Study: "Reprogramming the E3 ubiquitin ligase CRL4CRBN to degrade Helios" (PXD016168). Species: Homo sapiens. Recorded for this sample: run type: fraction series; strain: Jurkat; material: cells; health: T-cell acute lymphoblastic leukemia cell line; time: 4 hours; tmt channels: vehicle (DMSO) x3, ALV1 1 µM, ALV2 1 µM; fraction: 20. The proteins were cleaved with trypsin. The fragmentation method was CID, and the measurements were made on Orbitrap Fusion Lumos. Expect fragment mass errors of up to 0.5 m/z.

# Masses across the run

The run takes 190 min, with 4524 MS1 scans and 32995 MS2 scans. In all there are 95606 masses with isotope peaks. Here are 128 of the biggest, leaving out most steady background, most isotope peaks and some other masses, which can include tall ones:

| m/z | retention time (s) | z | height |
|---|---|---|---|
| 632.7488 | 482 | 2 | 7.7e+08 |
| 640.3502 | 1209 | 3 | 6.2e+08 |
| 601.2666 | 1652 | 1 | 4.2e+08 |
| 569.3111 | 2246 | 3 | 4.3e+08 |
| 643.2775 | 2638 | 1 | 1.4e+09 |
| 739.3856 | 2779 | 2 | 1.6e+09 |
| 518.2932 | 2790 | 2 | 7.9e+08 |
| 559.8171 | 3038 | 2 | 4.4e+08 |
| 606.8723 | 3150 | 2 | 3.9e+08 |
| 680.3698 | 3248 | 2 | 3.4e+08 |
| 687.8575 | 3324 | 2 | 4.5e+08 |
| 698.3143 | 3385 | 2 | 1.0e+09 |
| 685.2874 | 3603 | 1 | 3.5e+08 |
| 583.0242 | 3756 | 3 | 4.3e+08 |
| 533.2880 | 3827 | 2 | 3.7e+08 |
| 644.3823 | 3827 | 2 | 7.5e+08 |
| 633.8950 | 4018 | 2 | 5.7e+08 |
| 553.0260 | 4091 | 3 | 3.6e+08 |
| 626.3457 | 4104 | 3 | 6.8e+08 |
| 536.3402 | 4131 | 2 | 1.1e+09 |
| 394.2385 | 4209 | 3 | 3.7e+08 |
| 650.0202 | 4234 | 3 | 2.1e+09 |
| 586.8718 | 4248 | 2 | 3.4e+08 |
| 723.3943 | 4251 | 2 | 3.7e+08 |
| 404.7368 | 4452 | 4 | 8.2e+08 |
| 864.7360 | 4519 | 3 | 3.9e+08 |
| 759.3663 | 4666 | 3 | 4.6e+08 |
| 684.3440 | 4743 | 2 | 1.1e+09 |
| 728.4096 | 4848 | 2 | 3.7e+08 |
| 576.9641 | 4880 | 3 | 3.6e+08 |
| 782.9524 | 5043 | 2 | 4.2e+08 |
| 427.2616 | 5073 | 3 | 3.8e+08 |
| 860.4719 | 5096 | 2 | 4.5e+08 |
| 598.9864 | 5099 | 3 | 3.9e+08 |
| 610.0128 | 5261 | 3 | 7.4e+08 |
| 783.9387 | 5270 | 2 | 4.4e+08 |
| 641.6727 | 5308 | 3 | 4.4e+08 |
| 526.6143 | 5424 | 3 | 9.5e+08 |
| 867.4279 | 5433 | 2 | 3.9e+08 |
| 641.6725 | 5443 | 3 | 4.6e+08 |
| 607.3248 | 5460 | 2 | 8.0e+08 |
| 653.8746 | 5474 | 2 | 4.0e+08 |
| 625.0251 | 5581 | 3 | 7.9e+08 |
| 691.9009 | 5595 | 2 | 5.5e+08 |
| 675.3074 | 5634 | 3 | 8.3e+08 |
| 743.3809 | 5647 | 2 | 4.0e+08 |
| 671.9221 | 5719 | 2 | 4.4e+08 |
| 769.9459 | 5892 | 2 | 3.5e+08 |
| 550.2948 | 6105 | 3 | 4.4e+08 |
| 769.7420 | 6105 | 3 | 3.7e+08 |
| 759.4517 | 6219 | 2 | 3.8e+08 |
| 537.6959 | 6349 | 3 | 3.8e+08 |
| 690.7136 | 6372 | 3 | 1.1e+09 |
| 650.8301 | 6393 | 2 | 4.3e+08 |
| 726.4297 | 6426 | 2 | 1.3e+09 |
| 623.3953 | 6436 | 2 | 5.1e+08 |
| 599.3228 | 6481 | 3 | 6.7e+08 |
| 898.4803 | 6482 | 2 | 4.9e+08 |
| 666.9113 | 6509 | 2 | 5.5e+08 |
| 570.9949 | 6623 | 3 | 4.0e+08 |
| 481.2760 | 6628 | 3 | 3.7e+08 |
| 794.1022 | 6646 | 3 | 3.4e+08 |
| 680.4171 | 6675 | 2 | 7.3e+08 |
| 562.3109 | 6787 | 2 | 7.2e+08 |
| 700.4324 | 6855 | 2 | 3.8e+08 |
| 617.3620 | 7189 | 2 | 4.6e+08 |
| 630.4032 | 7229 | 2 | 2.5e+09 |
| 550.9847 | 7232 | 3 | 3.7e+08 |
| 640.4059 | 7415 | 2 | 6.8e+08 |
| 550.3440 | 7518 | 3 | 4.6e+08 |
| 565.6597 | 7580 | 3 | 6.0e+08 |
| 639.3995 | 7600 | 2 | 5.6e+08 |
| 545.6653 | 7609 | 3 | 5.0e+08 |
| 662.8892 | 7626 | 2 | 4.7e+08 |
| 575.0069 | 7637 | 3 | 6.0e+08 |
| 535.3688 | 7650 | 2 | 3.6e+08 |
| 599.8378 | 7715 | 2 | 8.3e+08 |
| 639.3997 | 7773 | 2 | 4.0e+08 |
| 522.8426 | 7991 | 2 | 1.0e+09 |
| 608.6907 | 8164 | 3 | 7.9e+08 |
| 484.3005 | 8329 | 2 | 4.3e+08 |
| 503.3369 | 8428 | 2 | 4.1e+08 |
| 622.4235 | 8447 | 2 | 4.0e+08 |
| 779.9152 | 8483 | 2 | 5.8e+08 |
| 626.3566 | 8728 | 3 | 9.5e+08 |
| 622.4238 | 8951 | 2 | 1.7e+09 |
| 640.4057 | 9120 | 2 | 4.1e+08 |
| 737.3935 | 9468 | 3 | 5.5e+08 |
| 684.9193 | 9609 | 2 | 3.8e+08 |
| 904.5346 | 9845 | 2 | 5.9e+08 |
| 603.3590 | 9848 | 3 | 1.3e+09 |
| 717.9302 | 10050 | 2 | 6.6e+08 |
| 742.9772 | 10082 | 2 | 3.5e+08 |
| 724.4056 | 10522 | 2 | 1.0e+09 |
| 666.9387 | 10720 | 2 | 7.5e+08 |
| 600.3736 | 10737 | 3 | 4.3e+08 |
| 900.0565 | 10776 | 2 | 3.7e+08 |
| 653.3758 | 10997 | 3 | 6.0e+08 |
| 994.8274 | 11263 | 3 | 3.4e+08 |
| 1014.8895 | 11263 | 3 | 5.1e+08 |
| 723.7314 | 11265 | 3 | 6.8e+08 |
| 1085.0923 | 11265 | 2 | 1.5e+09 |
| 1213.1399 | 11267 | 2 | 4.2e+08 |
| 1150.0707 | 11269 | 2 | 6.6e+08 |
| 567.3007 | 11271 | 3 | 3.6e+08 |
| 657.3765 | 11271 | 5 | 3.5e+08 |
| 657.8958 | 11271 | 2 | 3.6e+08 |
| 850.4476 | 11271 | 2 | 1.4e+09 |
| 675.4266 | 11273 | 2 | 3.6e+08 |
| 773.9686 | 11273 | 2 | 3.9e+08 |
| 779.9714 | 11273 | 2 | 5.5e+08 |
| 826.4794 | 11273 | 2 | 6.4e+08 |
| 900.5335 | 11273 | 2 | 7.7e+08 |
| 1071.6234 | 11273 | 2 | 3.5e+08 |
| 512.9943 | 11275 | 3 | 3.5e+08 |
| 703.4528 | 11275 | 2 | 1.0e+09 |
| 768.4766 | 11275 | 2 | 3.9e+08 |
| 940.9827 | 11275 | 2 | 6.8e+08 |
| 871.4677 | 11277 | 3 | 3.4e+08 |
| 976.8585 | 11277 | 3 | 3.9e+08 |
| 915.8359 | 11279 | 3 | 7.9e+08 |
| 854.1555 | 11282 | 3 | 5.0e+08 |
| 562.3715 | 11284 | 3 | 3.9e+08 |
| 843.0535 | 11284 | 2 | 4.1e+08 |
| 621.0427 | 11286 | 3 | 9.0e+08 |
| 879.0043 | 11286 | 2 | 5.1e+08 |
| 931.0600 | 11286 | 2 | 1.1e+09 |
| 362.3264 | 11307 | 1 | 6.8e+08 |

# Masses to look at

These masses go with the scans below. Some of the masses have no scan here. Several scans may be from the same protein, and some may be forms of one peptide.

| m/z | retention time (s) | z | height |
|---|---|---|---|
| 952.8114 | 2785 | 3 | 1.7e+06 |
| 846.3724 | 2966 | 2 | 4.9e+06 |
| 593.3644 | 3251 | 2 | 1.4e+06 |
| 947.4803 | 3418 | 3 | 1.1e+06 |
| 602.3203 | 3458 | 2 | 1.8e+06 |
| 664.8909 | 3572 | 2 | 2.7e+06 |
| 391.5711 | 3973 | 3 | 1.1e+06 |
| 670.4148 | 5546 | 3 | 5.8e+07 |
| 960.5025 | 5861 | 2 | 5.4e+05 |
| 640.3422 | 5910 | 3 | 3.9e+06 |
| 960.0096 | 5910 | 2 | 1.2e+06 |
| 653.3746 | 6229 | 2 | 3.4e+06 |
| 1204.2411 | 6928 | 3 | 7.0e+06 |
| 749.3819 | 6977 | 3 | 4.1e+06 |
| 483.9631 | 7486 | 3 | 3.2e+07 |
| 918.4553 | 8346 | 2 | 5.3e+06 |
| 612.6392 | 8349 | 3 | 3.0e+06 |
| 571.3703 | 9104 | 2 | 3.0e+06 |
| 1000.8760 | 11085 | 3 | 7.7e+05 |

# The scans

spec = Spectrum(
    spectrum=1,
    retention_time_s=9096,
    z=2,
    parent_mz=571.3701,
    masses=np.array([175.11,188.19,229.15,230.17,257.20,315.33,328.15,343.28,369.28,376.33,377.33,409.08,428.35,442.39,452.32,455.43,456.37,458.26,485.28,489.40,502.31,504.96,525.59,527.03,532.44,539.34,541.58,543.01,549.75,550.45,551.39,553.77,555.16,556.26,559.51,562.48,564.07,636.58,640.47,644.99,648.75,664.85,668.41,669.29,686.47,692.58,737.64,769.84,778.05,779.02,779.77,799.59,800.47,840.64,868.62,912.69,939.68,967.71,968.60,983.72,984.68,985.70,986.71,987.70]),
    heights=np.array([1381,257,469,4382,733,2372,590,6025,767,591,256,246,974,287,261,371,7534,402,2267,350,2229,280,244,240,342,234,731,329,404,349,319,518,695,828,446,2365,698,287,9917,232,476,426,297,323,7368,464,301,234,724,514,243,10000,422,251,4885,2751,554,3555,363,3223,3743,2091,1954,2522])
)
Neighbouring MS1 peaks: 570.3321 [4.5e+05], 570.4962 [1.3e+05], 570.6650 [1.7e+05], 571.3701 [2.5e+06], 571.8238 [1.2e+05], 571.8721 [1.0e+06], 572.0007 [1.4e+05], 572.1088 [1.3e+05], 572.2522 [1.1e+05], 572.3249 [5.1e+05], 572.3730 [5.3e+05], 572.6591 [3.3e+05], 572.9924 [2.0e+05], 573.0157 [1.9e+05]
ID: (+229.16)-LILAPMVR - 0.99
Peaks accounted for: 175.11: y1 +R | 502.31: y4 +PMV | 686.47: y6 +LA | 799.59: y7 +I | 343.28: b1 +(+229.16)-L | 456.37: b2 +I | 640.47: b4 +LA | 737.64: b5 +P | 868.62: b6 +M | 967.71: b7 +V | 257.20: y2-17 | 485.28: y4-17 | 556.26: y5-17 | 668.41: y6-18 | 315.33: a1 | 428.35: a2 | 939.68: a7 | 562.48: precursor-18^2 | 800.47: y7 M+1 | 968.60: b7 M+1

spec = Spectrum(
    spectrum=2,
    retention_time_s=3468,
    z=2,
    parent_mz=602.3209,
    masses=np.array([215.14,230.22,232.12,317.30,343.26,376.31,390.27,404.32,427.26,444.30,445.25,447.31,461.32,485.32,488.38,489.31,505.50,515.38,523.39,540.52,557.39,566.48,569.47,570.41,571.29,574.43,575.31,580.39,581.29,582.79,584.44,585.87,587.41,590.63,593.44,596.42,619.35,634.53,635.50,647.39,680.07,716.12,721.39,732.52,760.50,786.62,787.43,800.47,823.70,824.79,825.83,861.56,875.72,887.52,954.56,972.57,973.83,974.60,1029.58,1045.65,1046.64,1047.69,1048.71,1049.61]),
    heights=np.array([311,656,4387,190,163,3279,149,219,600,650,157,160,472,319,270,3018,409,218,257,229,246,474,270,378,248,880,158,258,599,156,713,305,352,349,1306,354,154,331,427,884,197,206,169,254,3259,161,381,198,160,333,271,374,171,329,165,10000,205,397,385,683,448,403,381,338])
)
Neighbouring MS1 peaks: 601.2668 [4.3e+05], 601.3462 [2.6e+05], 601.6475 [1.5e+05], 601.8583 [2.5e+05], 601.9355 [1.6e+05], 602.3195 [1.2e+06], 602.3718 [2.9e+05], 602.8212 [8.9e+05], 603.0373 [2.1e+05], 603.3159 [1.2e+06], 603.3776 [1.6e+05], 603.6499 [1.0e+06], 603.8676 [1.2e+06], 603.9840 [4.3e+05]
ID: (+229.16)-SSGWIPDGR - 0.99
Peaks accounted for: 232.12: y2 +GR | 557.39: y5 +IPD | 887.52: y8 +SGW | 317.30: b1 +(+229.16)-S | 404.32: b2 +S | 461.32: b3 +G | 647.39: b4 +W | 760.50: b5 +I | 972.57: b7 +PD | 1029.58: b8 +G | 215.14: y2-17 | 427.26: y4-17 | 954.56: b7-18 | 376.31: a2 | 732.52: a5 | 593.44: precursor-18^2

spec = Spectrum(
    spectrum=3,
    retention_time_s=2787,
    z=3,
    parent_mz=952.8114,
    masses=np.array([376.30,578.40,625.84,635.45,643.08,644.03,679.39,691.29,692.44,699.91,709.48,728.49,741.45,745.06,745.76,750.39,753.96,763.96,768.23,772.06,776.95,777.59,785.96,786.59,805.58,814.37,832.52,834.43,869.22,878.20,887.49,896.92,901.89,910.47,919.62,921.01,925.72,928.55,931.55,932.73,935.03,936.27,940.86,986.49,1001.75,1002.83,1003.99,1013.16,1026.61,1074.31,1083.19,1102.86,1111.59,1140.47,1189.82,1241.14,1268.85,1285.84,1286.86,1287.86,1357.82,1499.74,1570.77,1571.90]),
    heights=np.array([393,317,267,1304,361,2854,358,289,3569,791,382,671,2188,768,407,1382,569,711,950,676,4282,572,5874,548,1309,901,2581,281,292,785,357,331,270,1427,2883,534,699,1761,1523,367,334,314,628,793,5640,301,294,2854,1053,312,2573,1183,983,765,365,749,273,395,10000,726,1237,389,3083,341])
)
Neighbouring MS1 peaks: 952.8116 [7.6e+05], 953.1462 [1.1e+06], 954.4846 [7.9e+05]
ID: (+229.16)-SHM(+15.99)SGSPGPGGSNTAPSTPVIGGSDK(+229.16) - 0.99
Peaks accounted for: 376.30: y1 +K(+229.16) | 578.40: y3 +SD | 635.45: y4 +G | 692.44: y5 +G | 805.58: y6 +I | 1001.75: y8 +PV | 1189.82: y10 +ST | 1286.86: y11 +P | 644.03: y11^2 | 1357.82: y12 +A | 1013.16: y20^2 | 832.52: b6 | 986.49: b8 +PG | 643.08: b12^2 | 699.91: b13^2 +N | 1499.74: b14 +T | 750.39: b14^2 | 1570.77: b15 +A | 785.96: b15^2 | 834.43: b16^2 +P | 878.20: b17^2 +S | 928.55: b18^2 +T | 1026.61: b20^2 +PV | 1083.19: b21^2 +I | 1111.59: b22^2 +G | 1241.14: b25^2 +GSD | 1268.85: y11-18 | 814.37: b6-18 | 741.45: b14-18^2 | 776.95: b15-18^2 | 919.62: b18-18^2 | 1102.86: y9 or b22-18^2 | 1002.83: y8 M+1 | 1287.86: y11 M+1 | 1571.90: b15 M+1

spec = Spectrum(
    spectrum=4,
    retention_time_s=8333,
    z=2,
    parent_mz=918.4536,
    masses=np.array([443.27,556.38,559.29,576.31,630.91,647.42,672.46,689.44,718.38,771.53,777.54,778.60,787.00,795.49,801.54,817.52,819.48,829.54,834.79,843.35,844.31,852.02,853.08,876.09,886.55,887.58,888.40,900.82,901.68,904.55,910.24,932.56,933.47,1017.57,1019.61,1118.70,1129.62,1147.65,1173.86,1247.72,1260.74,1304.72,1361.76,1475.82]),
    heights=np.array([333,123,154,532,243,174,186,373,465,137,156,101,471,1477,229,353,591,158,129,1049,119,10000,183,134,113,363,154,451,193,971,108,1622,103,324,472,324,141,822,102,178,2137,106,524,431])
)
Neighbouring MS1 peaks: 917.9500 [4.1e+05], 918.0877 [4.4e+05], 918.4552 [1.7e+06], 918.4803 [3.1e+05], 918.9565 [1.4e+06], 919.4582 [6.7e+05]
ID: (+229.16)-AC(+57.02)ADATLSQITNNID - 0.99
Peaks accounted for: 576.31: y5 | 689.44: y6 +I | 817.52: y7 +Q | 904.55: y8 +S | 1017.57: y9 +L | 1118.70: y10 +T | 647.42: b4 | 718.38: b5 +A | 819.48: b6 +T | 932.56: b7 +L | 1019.61: b8 +S | 1147.65: b9 +Q | 1260.74: b10 +I | 1361.76: b11 +T | 1475.82: b12 +N | 886.55: y8-18 | 887.58: y8-17 | 443.27: b2-18 | 801.54: b6-18 | 1129.62: b9-18 | 888.40: y8-17 M+1 | 933.47: b7 M+1

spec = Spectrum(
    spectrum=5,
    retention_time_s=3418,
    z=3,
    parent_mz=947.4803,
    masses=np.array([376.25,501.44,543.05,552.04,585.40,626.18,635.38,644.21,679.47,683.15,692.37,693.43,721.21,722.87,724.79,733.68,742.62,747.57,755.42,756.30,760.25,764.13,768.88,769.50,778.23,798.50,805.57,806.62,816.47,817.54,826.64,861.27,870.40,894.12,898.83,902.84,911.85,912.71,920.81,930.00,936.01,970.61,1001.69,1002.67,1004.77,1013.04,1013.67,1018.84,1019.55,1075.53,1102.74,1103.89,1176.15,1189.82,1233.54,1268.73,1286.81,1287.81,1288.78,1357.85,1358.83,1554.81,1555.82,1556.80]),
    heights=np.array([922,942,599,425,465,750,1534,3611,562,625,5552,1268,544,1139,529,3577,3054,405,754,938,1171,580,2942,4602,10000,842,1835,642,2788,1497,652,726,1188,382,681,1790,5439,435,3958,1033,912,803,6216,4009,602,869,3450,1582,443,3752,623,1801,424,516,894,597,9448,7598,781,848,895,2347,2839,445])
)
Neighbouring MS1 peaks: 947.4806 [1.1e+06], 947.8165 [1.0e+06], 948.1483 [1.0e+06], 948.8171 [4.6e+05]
Against scan 3, this peptide measures about 15.99 Da lighter. Shared peaks include that scan's y5, y6, y8, y10, y11, y11^2, y12 and y20^2. Moved by the same mass, divided by the ion's charge: scan 3's b6 to 816.47, b8 to 970.61, b14^2 to 742.62, b15 to 1554.81, b15^2 to 778.23.
ID: (+229.16)-SHMSGSPGPGGSNTAPSTPVIGGSDK(+229.16) - 0.99
Peaks accounted for: 376.25: y1 +K(+229.16) | 635.38: y4 +GSD | 692.37: y5 +G | 805.57: y6 +I | 1001.69: y8 +PV | 501.44: y8^2 | 1102.74: y9 +T | 552.04: y9^2 | 1189.82: y10 +S | 1286.81: y11 +P | 644.21: y11^2 | 1357.85: y12 +A | 679.47: y12^2 | 936.01: y18^2 | 1013.04: y20^2 +PG | 585.40: b3 +(+229.16)-SHM | 816.47: b6 +SGS | 970.61: b8 +PG | 742.62: b14^2 | 1554.81: b15 +A | 778.23: b15^2 | 826.64: b16^2 +P | 870.40: b17^2 +S | 920.81: b18^2 +T | 1018.84: b20^2 +PV | 1075.53: b21^2 +I | 1103.89: b22^2 +G | 1233.54: b25^2 +GSD | 721.21: y13-18^2 | 798.50: b6-18 | 733.68: b14-18^2 | 768.88: b15-18^2 | 693.43: y5 M+1 | 806.62: y6 M+1 | 817.54: b6 M+1 | 1002.67: y8 M+1 | 1287.81: y11 M+1 | 1358.83: y12 M+1

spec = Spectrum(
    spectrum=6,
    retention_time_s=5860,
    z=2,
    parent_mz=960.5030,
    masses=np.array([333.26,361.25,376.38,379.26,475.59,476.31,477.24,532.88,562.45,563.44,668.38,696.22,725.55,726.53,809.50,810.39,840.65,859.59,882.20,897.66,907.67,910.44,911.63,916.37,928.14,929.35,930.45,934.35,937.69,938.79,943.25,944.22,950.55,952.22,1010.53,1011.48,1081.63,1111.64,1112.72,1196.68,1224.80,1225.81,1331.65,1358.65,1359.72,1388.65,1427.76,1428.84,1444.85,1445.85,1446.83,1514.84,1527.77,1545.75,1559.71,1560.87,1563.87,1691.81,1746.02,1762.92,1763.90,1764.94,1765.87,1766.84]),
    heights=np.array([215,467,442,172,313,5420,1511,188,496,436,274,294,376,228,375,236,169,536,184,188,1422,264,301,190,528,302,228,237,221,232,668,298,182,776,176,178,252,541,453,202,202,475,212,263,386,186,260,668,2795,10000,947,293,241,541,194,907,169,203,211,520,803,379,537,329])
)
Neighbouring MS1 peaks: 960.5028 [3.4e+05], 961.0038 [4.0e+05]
ID: (+229.16)-MN(+0.98)GYISNANYSVK(+229.16) - 0.99
Peaks accounted for: 376.38: y1 +K(+229.16) | 562.45: y3 +SV | 725.55: y4 +Y | 910.44: y6 +AN | 1111.64: y8 +SN | 1224.80: y9 +I | 1444.85: y11 +GY | 361.25: b1 +(+229.16)-M | 476.31: b2 +N(+0.98) | 809.50: b5 +GYI | 1010.53: b7 +SN | 1081.63: b8 +A | 1358.65: b10 +NY | 1445.85: b11 +S | 1428.84: b11-17 | 1527.77: b12-17 | 333.26: a1 | 668.38: a4 | 477.24: b2 M+1 | 726.53: y4 M+1 | 810.39: b5 M+1 | 1112.72: y8 M+1 | 1446.83: b11 M+1

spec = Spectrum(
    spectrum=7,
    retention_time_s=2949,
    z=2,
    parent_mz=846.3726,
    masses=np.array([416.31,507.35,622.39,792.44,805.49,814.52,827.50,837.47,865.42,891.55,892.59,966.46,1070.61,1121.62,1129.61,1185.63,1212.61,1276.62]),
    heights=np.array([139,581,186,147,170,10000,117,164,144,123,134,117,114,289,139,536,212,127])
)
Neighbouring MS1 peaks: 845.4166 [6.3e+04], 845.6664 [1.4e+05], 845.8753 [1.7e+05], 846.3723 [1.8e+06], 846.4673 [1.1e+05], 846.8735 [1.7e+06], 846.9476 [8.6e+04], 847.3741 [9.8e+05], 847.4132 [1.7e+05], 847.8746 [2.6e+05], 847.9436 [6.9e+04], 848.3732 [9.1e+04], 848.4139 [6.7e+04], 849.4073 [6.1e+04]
ID: (+229.16)-WM(+15.99)YTGGEDC(+57.02)TAR - 0.90
Peaks accounted for: 507.35: y4 | 622.39: y5 +D | 416.31: b1 +(+229.16)-W | 827.50: b4 +M(+15.99)YT | 1070.61: b7 +GGE | 1185.63: b8 +D

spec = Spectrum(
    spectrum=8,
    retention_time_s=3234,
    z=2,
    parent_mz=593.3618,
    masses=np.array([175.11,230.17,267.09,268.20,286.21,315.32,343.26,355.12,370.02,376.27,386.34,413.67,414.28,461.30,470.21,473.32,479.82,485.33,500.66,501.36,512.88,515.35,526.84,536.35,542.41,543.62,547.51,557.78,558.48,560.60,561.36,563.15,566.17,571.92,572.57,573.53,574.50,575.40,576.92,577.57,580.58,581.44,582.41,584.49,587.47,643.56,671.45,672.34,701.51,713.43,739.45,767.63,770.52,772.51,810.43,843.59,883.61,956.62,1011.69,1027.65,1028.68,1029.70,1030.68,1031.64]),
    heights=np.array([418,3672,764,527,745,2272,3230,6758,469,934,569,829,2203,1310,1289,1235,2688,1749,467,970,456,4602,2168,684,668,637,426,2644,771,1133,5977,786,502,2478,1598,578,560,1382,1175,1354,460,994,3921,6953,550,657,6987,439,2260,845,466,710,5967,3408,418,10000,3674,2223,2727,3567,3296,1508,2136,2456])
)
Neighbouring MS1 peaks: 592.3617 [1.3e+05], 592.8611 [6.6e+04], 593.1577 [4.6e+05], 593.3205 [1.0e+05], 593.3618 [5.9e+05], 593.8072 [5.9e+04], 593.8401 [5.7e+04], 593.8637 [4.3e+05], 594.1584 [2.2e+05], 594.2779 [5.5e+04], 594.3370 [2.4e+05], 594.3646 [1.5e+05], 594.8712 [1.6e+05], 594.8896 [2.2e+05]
ID: (+229.16)-IAAGEVIQR - 0.99
Peaks accounted for: 175.11: y1 +R | 515.35: y4 +VIQ | 701.51: y6 +GE | 772.51: y7 +A | 843.59: y8 +A | 343.26: b1 +(+229.16)-I | 414.28: b2 +A | 485.33: b3 +A | 542.41: b4 +G | 671.45: b5 +E | 770.52: b6 +V | 883.61: b7 +I | 1011.69: b8 +Q | 286.21: y2-17 | 315.32: a1 | 386.34: a2 | 584.49: precursor-18^2 | 672.34: b5 M+1

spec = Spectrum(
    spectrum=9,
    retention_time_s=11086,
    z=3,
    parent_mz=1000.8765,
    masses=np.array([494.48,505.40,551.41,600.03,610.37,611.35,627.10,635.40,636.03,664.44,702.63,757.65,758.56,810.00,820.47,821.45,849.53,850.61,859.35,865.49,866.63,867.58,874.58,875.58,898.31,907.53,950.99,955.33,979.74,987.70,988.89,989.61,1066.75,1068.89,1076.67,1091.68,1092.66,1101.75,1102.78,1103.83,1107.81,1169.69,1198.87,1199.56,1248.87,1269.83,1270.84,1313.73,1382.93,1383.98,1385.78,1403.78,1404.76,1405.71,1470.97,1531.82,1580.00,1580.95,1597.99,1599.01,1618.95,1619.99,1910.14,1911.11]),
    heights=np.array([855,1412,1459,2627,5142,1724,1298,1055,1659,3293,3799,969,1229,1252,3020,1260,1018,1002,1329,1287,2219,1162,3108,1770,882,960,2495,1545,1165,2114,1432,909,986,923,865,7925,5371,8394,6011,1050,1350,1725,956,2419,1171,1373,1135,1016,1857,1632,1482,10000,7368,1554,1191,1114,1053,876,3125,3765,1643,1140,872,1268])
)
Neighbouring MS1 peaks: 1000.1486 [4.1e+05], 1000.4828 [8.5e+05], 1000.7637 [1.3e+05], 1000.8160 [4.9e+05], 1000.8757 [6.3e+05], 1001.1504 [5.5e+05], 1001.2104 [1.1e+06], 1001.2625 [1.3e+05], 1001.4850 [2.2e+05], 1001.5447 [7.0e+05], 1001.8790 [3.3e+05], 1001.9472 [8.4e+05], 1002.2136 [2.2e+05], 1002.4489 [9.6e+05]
ID: (+229.16)-SLSFPILNPALSQPSQPSSPLPGSHGR - 0.99
Peaks accounted for: 610.37: y6 | 820.47: y8 +PL | 907.53: y9 +S | 1091.68: y11 +PS | 1403.78: y14 +PSQ | 702.63: y14^2 | 1531.82: y15 +Q | 1618.95: y16 +S | 810.00: y16^2 | 866.63: y17^2 +L | 950.99: y19^2 +PA | 664.44: b4 | 874.58: b6 +PI | 987.70: b7 +L | 494.48: b7^2 | 1101.75: b8 +N | 551.41: b8^2 | 1198.87: b9 +P | 1269.83: b10 +A | 635.40: b10^2 | 1382.93: b11 +L | 1597.99: b13 +SQ | 1910.14: b16 +PSQ | 757.65: y15-18^2 | 1580.00: b13-18 | 611.35: y6 M+1 | 821.45: y8 M+1 | 875.58: b6 M+1 | 988.89: b7 M+1 | 1092.66: y11 M+1 | 1102.78: b8 M+1 | 1270.84: b10 M+1 | 1383.98: b11 M+1 | 1404.76: y14 M+1 | 1580.95: b13-18 M+1 | 1599.01: b13 M+1 | 1619.99: y16 M+1 | 1911.11: b16 M+1

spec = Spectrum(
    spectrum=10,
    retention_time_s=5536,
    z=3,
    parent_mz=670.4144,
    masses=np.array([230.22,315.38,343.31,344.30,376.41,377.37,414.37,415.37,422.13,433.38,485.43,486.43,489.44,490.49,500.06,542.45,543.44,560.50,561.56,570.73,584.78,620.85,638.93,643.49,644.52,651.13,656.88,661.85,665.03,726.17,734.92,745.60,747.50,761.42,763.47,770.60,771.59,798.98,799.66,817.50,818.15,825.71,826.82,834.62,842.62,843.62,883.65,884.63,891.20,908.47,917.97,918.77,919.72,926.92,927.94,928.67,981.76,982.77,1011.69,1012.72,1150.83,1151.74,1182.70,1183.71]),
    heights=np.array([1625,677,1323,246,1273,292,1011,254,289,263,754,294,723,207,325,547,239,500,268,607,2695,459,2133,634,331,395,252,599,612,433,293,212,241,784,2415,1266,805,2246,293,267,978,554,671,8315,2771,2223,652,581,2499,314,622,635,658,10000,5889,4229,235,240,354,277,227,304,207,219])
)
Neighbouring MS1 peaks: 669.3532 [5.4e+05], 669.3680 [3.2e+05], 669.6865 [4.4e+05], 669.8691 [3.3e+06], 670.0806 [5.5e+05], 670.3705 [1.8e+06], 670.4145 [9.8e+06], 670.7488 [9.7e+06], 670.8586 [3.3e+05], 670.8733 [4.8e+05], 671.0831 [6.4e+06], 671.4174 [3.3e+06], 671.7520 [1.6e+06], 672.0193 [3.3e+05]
Relative to scan 8, this peptide measures about 823.51 Da heavier. Shared peaks include that scan's b1, b2, b3, b6, b7 and b8.
ID: (+229.16)-IAAGEVIQRPANAIK(+229.16) - 0.99
Peaks accounted for: 376.41: y1 +K(+229.16) | 489.44: y2 +I | 560.50: y3 +A | 745.60: y5 +AN | 842.62: y6 +P | 500.06: y7^2 +R | 343.31: b1 +(+229.16)-I | 414.37: b2 +A | 485.43: b3 +A | 770.60: b6 +GEV | 883.65: b7 +I | 1011.69: b8 +Q | 584.78: b9^2 +R | 433.38: b7-18^2 | 315.38: a1 | 643.49: a5 | 377.37: y1 M+1 | 415.37: b2 M+1 | 486.43: b3 M+1 | 490.49: y2 M+1 | 771.59: b6 M+1 | 1012.72: b8 M+1

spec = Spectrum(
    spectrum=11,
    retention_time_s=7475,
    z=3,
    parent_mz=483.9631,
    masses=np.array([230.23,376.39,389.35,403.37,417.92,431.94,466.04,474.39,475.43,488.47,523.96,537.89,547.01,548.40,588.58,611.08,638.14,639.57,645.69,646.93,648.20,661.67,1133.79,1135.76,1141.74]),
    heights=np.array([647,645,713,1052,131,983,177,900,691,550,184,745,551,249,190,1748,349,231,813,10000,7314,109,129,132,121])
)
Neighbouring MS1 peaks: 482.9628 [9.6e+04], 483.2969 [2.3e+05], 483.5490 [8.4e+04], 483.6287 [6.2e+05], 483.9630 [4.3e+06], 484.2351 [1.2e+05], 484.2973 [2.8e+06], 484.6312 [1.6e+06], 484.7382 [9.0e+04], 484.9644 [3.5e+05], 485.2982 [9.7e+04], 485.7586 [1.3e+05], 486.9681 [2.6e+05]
ID: EVM(+15.99)EK(+229.16)LVK(+229.16) - 0.75
Peaks accounted for: 588.58: y3 +LVK(+229.16) | 611.08: y6^2 +M(+15.99)EK(+229.16) | 431.94: b5^2 | 488.47: b6^2 +L

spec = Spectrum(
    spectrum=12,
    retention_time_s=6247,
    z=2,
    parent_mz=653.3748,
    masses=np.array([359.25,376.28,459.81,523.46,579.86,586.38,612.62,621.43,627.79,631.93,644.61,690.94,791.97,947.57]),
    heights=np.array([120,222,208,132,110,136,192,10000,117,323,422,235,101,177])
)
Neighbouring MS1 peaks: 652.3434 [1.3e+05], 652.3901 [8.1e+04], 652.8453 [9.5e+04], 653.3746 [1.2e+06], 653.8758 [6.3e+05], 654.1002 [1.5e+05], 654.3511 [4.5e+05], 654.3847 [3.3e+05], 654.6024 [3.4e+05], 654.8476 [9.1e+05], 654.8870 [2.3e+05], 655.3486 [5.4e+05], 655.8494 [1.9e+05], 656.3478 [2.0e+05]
ID: (+229.16)-TNM(+15.99)LLELAR - 0.60
Peaks accounted for: 359.25: y3 +LAR | 947.57: b6 | 644.61: precursor-18^2

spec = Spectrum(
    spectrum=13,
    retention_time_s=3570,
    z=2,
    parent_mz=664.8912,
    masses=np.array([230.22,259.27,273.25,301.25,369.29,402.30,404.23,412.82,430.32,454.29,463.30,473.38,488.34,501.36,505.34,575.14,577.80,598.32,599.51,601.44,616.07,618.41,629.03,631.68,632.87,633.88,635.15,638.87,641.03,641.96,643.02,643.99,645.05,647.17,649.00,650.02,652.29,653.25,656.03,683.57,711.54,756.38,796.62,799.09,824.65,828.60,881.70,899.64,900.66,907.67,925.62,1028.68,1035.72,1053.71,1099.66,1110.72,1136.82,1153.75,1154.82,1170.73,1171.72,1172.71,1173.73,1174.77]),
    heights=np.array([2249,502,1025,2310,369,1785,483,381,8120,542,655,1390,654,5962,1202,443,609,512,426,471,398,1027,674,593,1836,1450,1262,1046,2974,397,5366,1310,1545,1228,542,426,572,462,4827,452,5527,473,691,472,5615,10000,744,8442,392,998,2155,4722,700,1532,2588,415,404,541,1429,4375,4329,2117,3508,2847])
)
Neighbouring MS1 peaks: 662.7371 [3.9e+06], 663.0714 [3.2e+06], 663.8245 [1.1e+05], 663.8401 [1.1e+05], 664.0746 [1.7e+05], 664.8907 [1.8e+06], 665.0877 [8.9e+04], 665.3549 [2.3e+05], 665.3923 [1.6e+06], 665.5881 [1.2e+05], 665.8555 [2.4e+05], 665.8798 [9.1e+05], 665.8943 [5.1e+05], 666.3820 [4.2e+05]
ID: (+229.16)-AEAPLLTQTR - 0.99
Peaks accounted for: 404.23: y3 +QTR | 505.34: y4 +T | 618.41: y5 +L | 828.60: y7 +PL | 899.64: y8 +A | 1028.68: y9 +E | 301.25: b1 +(+229.16)-A | 430.32: b2 +E | 501.36: b3 +A | 598.32: b4 +P | 711.54: b5 +L | 824.65: b6 +L | 925.62: b7 +T | 1053.71: b8 +Q | 1154.82: b9 +T | 259.27: y2-17 | 488.34: y4-17 | 601.44: y5-17 | 881.70: y8-18 | 907.67: b7-18 | 1035.72: b8-18 | 1136.82: b9-18 | 273.25: a1 | 402.30: a2 | 473.38: a3 | 683.57: a5 | 796.62: a6 | 656.03: precursor-18^2 | 900.66: y8 M+1

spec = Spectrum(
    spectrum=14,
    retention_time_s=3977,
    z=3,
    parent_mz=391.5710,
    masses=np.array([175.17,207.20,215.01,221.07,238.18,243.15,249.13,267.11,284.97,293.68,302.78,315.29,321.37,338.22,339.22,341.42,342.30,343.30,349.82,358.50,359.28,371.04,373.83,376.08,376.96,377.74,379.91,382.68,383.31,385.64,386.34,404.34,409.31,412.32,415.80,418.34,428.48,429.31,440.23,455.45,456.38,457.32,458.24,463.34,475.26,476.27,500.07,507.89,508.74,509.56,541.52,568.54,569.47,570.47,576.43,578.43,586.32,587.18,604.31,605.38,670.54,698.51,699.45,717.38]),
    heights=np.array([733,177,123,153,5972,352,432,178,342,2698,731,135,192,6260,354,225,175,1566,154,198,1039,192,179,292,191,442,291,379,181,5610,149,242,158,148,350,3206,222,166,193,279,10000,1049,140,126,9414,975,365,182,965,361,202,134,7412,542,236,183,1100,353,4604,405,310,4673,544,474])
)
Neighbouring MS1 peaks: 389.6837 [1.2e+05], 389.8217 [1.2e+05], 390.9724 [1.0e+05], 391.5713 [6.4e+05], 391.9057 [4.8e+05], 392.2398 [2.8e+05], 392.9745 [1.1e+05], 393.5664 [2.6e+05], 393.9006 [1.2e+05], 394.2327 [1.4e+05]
ID: (+229.16)-LLLEHYR - 0.99
Peaks accounted for: 175.17: y1 +R | 338.22: y2 +Y | 475.26: y3 +H | 238.18: y3^2 | 604.31: y4 +E | 302.78: y4^2 | 717.38: y5 +L | 359.28: y5^2 | 415.80: y6^2 +L | 343.30: b1 +(+229.16)-L | 456.38: b2 +L | 569.47: b3 +L | 698.51: b4 +E | 418.34: b5^2 +H | 500.07: b6^2 +Y | 586.32: y4-18 | 293.68: y4-18^2 | 428.48: a2 | 541.52: a3 | 385.64: precursor-18^3 | 457.32: b2 M+1 | 476.27: y3 M+1 | 570.47: b3 M+1 | 587.18: y4-18 M+1 | 605.38: y4 M+1 | 699.45: b4 M+1

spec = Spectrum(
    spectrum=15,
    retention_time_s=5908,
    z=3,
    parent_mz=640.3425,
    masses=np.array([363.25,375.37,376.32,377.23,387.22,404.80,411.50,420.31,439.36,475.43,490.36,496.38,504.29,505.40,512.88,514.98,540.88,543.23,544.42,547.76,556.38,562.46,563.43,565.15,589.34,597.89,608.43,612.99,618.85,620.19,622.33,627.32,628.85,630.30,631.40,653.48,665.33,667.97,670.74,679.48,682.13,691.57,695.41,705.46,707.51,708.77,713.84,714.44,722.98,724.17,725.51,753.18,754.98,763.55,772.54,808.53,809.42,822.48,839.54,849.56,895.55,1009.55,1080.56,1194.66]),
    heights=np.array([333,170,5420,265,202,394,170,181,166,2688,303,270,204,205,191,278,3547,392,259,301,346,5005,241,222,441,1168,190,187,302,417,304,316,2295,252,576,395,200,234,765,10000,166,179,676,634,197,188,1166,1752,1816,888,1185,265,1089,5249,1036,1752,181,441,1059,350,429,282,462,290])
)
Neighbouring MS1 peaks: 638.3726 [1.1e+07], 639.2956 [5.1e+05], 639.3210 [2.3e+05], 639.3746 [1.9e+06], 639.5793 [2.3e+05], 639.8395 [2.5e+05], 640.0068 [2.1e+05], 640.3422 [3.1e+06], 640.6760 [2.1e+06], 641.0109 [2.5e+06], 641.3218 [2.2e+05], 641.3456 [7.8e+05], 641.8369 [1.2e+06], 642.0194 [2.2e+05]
Compared with scan 6, this peptide measures about 0.99 Da lighter. Shared peaks include scan 6's y1, y3 and y4.
ID: (+229.16)-MNGYISNANYSVK(+229.16) - 0.99
Peaks accounted for: 376.32: y1 +K(+229.16) | 475.43: y2 +V | 562.46: y3 +S | 725.51: y4 +Y | 363.25: y4^2 | 839.54: y5 +N | 556.38: y8^2 +SNA | 695.41: b4 | 808.53: b5 +I | 895.55: b6 +S | 1009.55: b7 +N | 505.40: b7^2 | 1080.56: b8 +A | 540.88: b8^2 | 1194.66: b9 +N | 597.89: b9^2 | 679.48: b10^2 +Y | 772.54: b12^2 +SV | 822.48: y5-17 | 496.38: b7-18^2 | 763.55: b12-18^2 | 713.84: b11-18^2 or y11-18^2 | 722.98: y11^2 or b11^2 | 377.23: y1 M+1 | 563.43: y3 M+1 | 809.42: b5 M+1

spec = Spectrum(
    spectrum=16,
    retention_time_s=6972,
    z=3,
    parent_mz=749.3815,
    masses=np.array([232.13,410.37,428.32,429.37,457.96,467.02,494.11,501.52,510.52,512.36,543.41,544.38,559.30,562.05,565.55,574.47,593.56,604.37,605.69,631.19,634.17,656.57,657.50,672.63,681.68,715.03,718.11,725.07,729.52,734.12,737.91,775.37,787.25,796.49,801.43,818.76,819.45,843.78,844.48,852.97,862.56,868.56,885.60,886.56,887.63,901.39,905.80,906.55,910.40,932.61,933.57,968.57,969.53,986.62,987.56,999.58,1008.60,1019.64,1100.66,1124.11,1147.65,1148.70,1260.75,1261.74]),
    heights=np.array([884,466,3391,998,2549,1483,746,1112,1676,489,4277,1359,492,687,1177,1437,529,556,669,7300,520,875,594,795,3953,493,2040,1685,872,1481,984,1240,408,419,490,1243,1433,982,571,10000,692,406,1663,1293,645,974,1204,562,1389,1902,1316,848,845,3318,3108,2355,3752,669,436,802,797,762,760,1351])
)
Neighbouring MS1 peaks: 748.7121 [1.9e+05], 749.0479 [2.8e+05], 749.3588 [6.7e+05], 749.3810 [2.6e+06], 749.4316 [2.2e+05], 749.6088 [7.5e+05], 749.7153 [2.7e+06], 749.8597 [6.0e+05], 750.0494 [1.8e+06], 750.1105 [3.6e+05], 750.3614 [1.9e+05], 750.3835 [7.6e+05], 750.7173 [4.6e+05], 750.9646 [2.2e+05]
Compared with scan 4, the neutral mass is about 410.23 Da heavier. Recurring here: that scan's b6, b7, b8, b9 and b10. Moved by the same mass: that scan's y5 to 986.62 (y9 here).
ID: (+229.16)-AC(+57.02)ADATLSQITNN(+0.98)IDPVGR - 0.70; else (+229.16)-AC(+57.02)ADATLSQITN(+0.98)NIDPVGR - 0.20
Peaks accounted for (best match): 232.13: y2 +GR | 428.32: y4 +PV | 543.41: y5 +D | 656.57: y6 +I | 885.60: y8 +NN(+0.98) | 986.62: y9 +T | 494.11: y9^2 | 819.45: b6 | 932.61: b7 +L | 467.02: b7^2 | 1019.64: b8 +S | 510.52: b8^2 | 1147.65: b9 +Q | 574.47: b9^2 | 1260.75: b10 +I | 631.19: b10^2 | 681.68: b11^2 +T | 910.40: b15^2 | 868.56: y8-17 | 968.57: y9-18 | 801.43: b6-18 | 565.55: b9-18^2 | 672.63: b11-18^2 | 729.52: b12-18^2 | 843.78: b14-18^2 | 429.37: y4 M+1 | 544.38: y5 M+1 | 933.57: b7 M+1

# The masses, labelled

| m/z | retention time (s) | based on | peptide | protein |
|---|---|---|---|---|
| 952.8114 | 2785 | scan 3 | (+229.16)-SHM(+15.99)SGSPGPGGSNTAPSTPVIGGSDK(+229.16) | ESYT2 |
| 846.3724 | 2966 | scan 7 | (+229.16)-WM(+15.99)YTGGEDC(+57.02)TAR | MLST8 |
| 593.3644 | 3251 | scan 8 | (+229.16)-IAAGEVIQR | MLH1 |
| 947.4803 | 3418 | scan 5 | (+229.16)-SHMSGSPGPGGSNTAPSTPVIGGSDK(+229.16) | ESYT2 |
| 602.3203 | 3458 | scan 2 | (+229.16)-SSGWIPDGR | SCNM1 |
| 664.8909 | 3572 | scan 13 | (+229.16)-AEAPLLTQTR | SCNM1 |
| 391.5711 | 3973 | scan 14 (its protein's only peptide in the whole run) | (+229.16)-LLLEHYR | FEM1B (rests on one peptide) |
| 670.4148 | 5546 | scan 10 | (+229.16)-IAAGEVIQRPANAIK(+229.16) | MLH1 |
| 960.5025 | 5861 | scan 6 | (+229.16)-MN(+0.98)GYISNANYSVK(+229.16) | MLH1 |
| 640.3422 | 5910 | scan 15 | (+229.16)-MNGYISNANYSVK(+229.16) | MLH1 |
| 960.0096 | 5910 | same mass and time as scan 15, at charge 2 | (+229.16)-MNGYISNANYSVK(+229.16) | MLH1 |
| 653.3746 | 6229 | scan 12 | (+229.16)-TNM(+15.99)LLELAR (uncertain) | RNF181, if the peptide is right |
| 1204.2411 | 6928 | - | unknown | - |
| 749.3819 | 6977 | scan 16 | (+229.16)-AC(+57.02)ADATLSQITNN(+0.98)IDPVGR (site uncertain) | GNB1 |
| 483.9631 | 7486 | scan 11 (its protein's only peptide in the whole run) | EVM(+15.99)EK(+229.16)LVK(+229.16) (uncertain) | ZBTB40, if the peptide is right (rests on one peptide) |
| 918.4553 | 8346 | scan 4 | (+229.16)-AC(+57.02)ADATLSQITNNID | GNB1 |
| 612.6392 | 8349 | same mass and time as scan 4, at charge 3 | (+229.16)-AC(+57.02)ADATLSQITNNID | GNB1 |
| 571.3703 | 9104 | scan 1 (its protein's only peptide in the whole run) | (+229.16)-LILAPMVR | DUS2 (rests on one peptide) |
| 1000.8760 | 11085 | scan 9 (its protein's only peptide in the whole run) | (+229.16)-SLSFPILNPALSQPSQPSSPLPGSHGR | RNF214 (rests on one peptide) |

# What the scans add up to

- Scans 2 and 13: 2 peptides of Sodium channel modifier 1 (SCNM1, Q9BWG6). These scans cover residues 102-111 and 198-206 of its 230 residues.
- Scans 4 and 16: 2 peptides of Guanine nucleotide-binding protein G(I)/G(S)/G(T) subunit beta-1 (GNB1, P62873). These scans cover residues 24-42 of its 340 residues.
- Scans 6, 8, 10 and 15: 3 peptides of DNA mismatch repair protein Mlh1 (MLH1, P40692). These scans cover residues 19-33 and 242-254 of its 756 residues.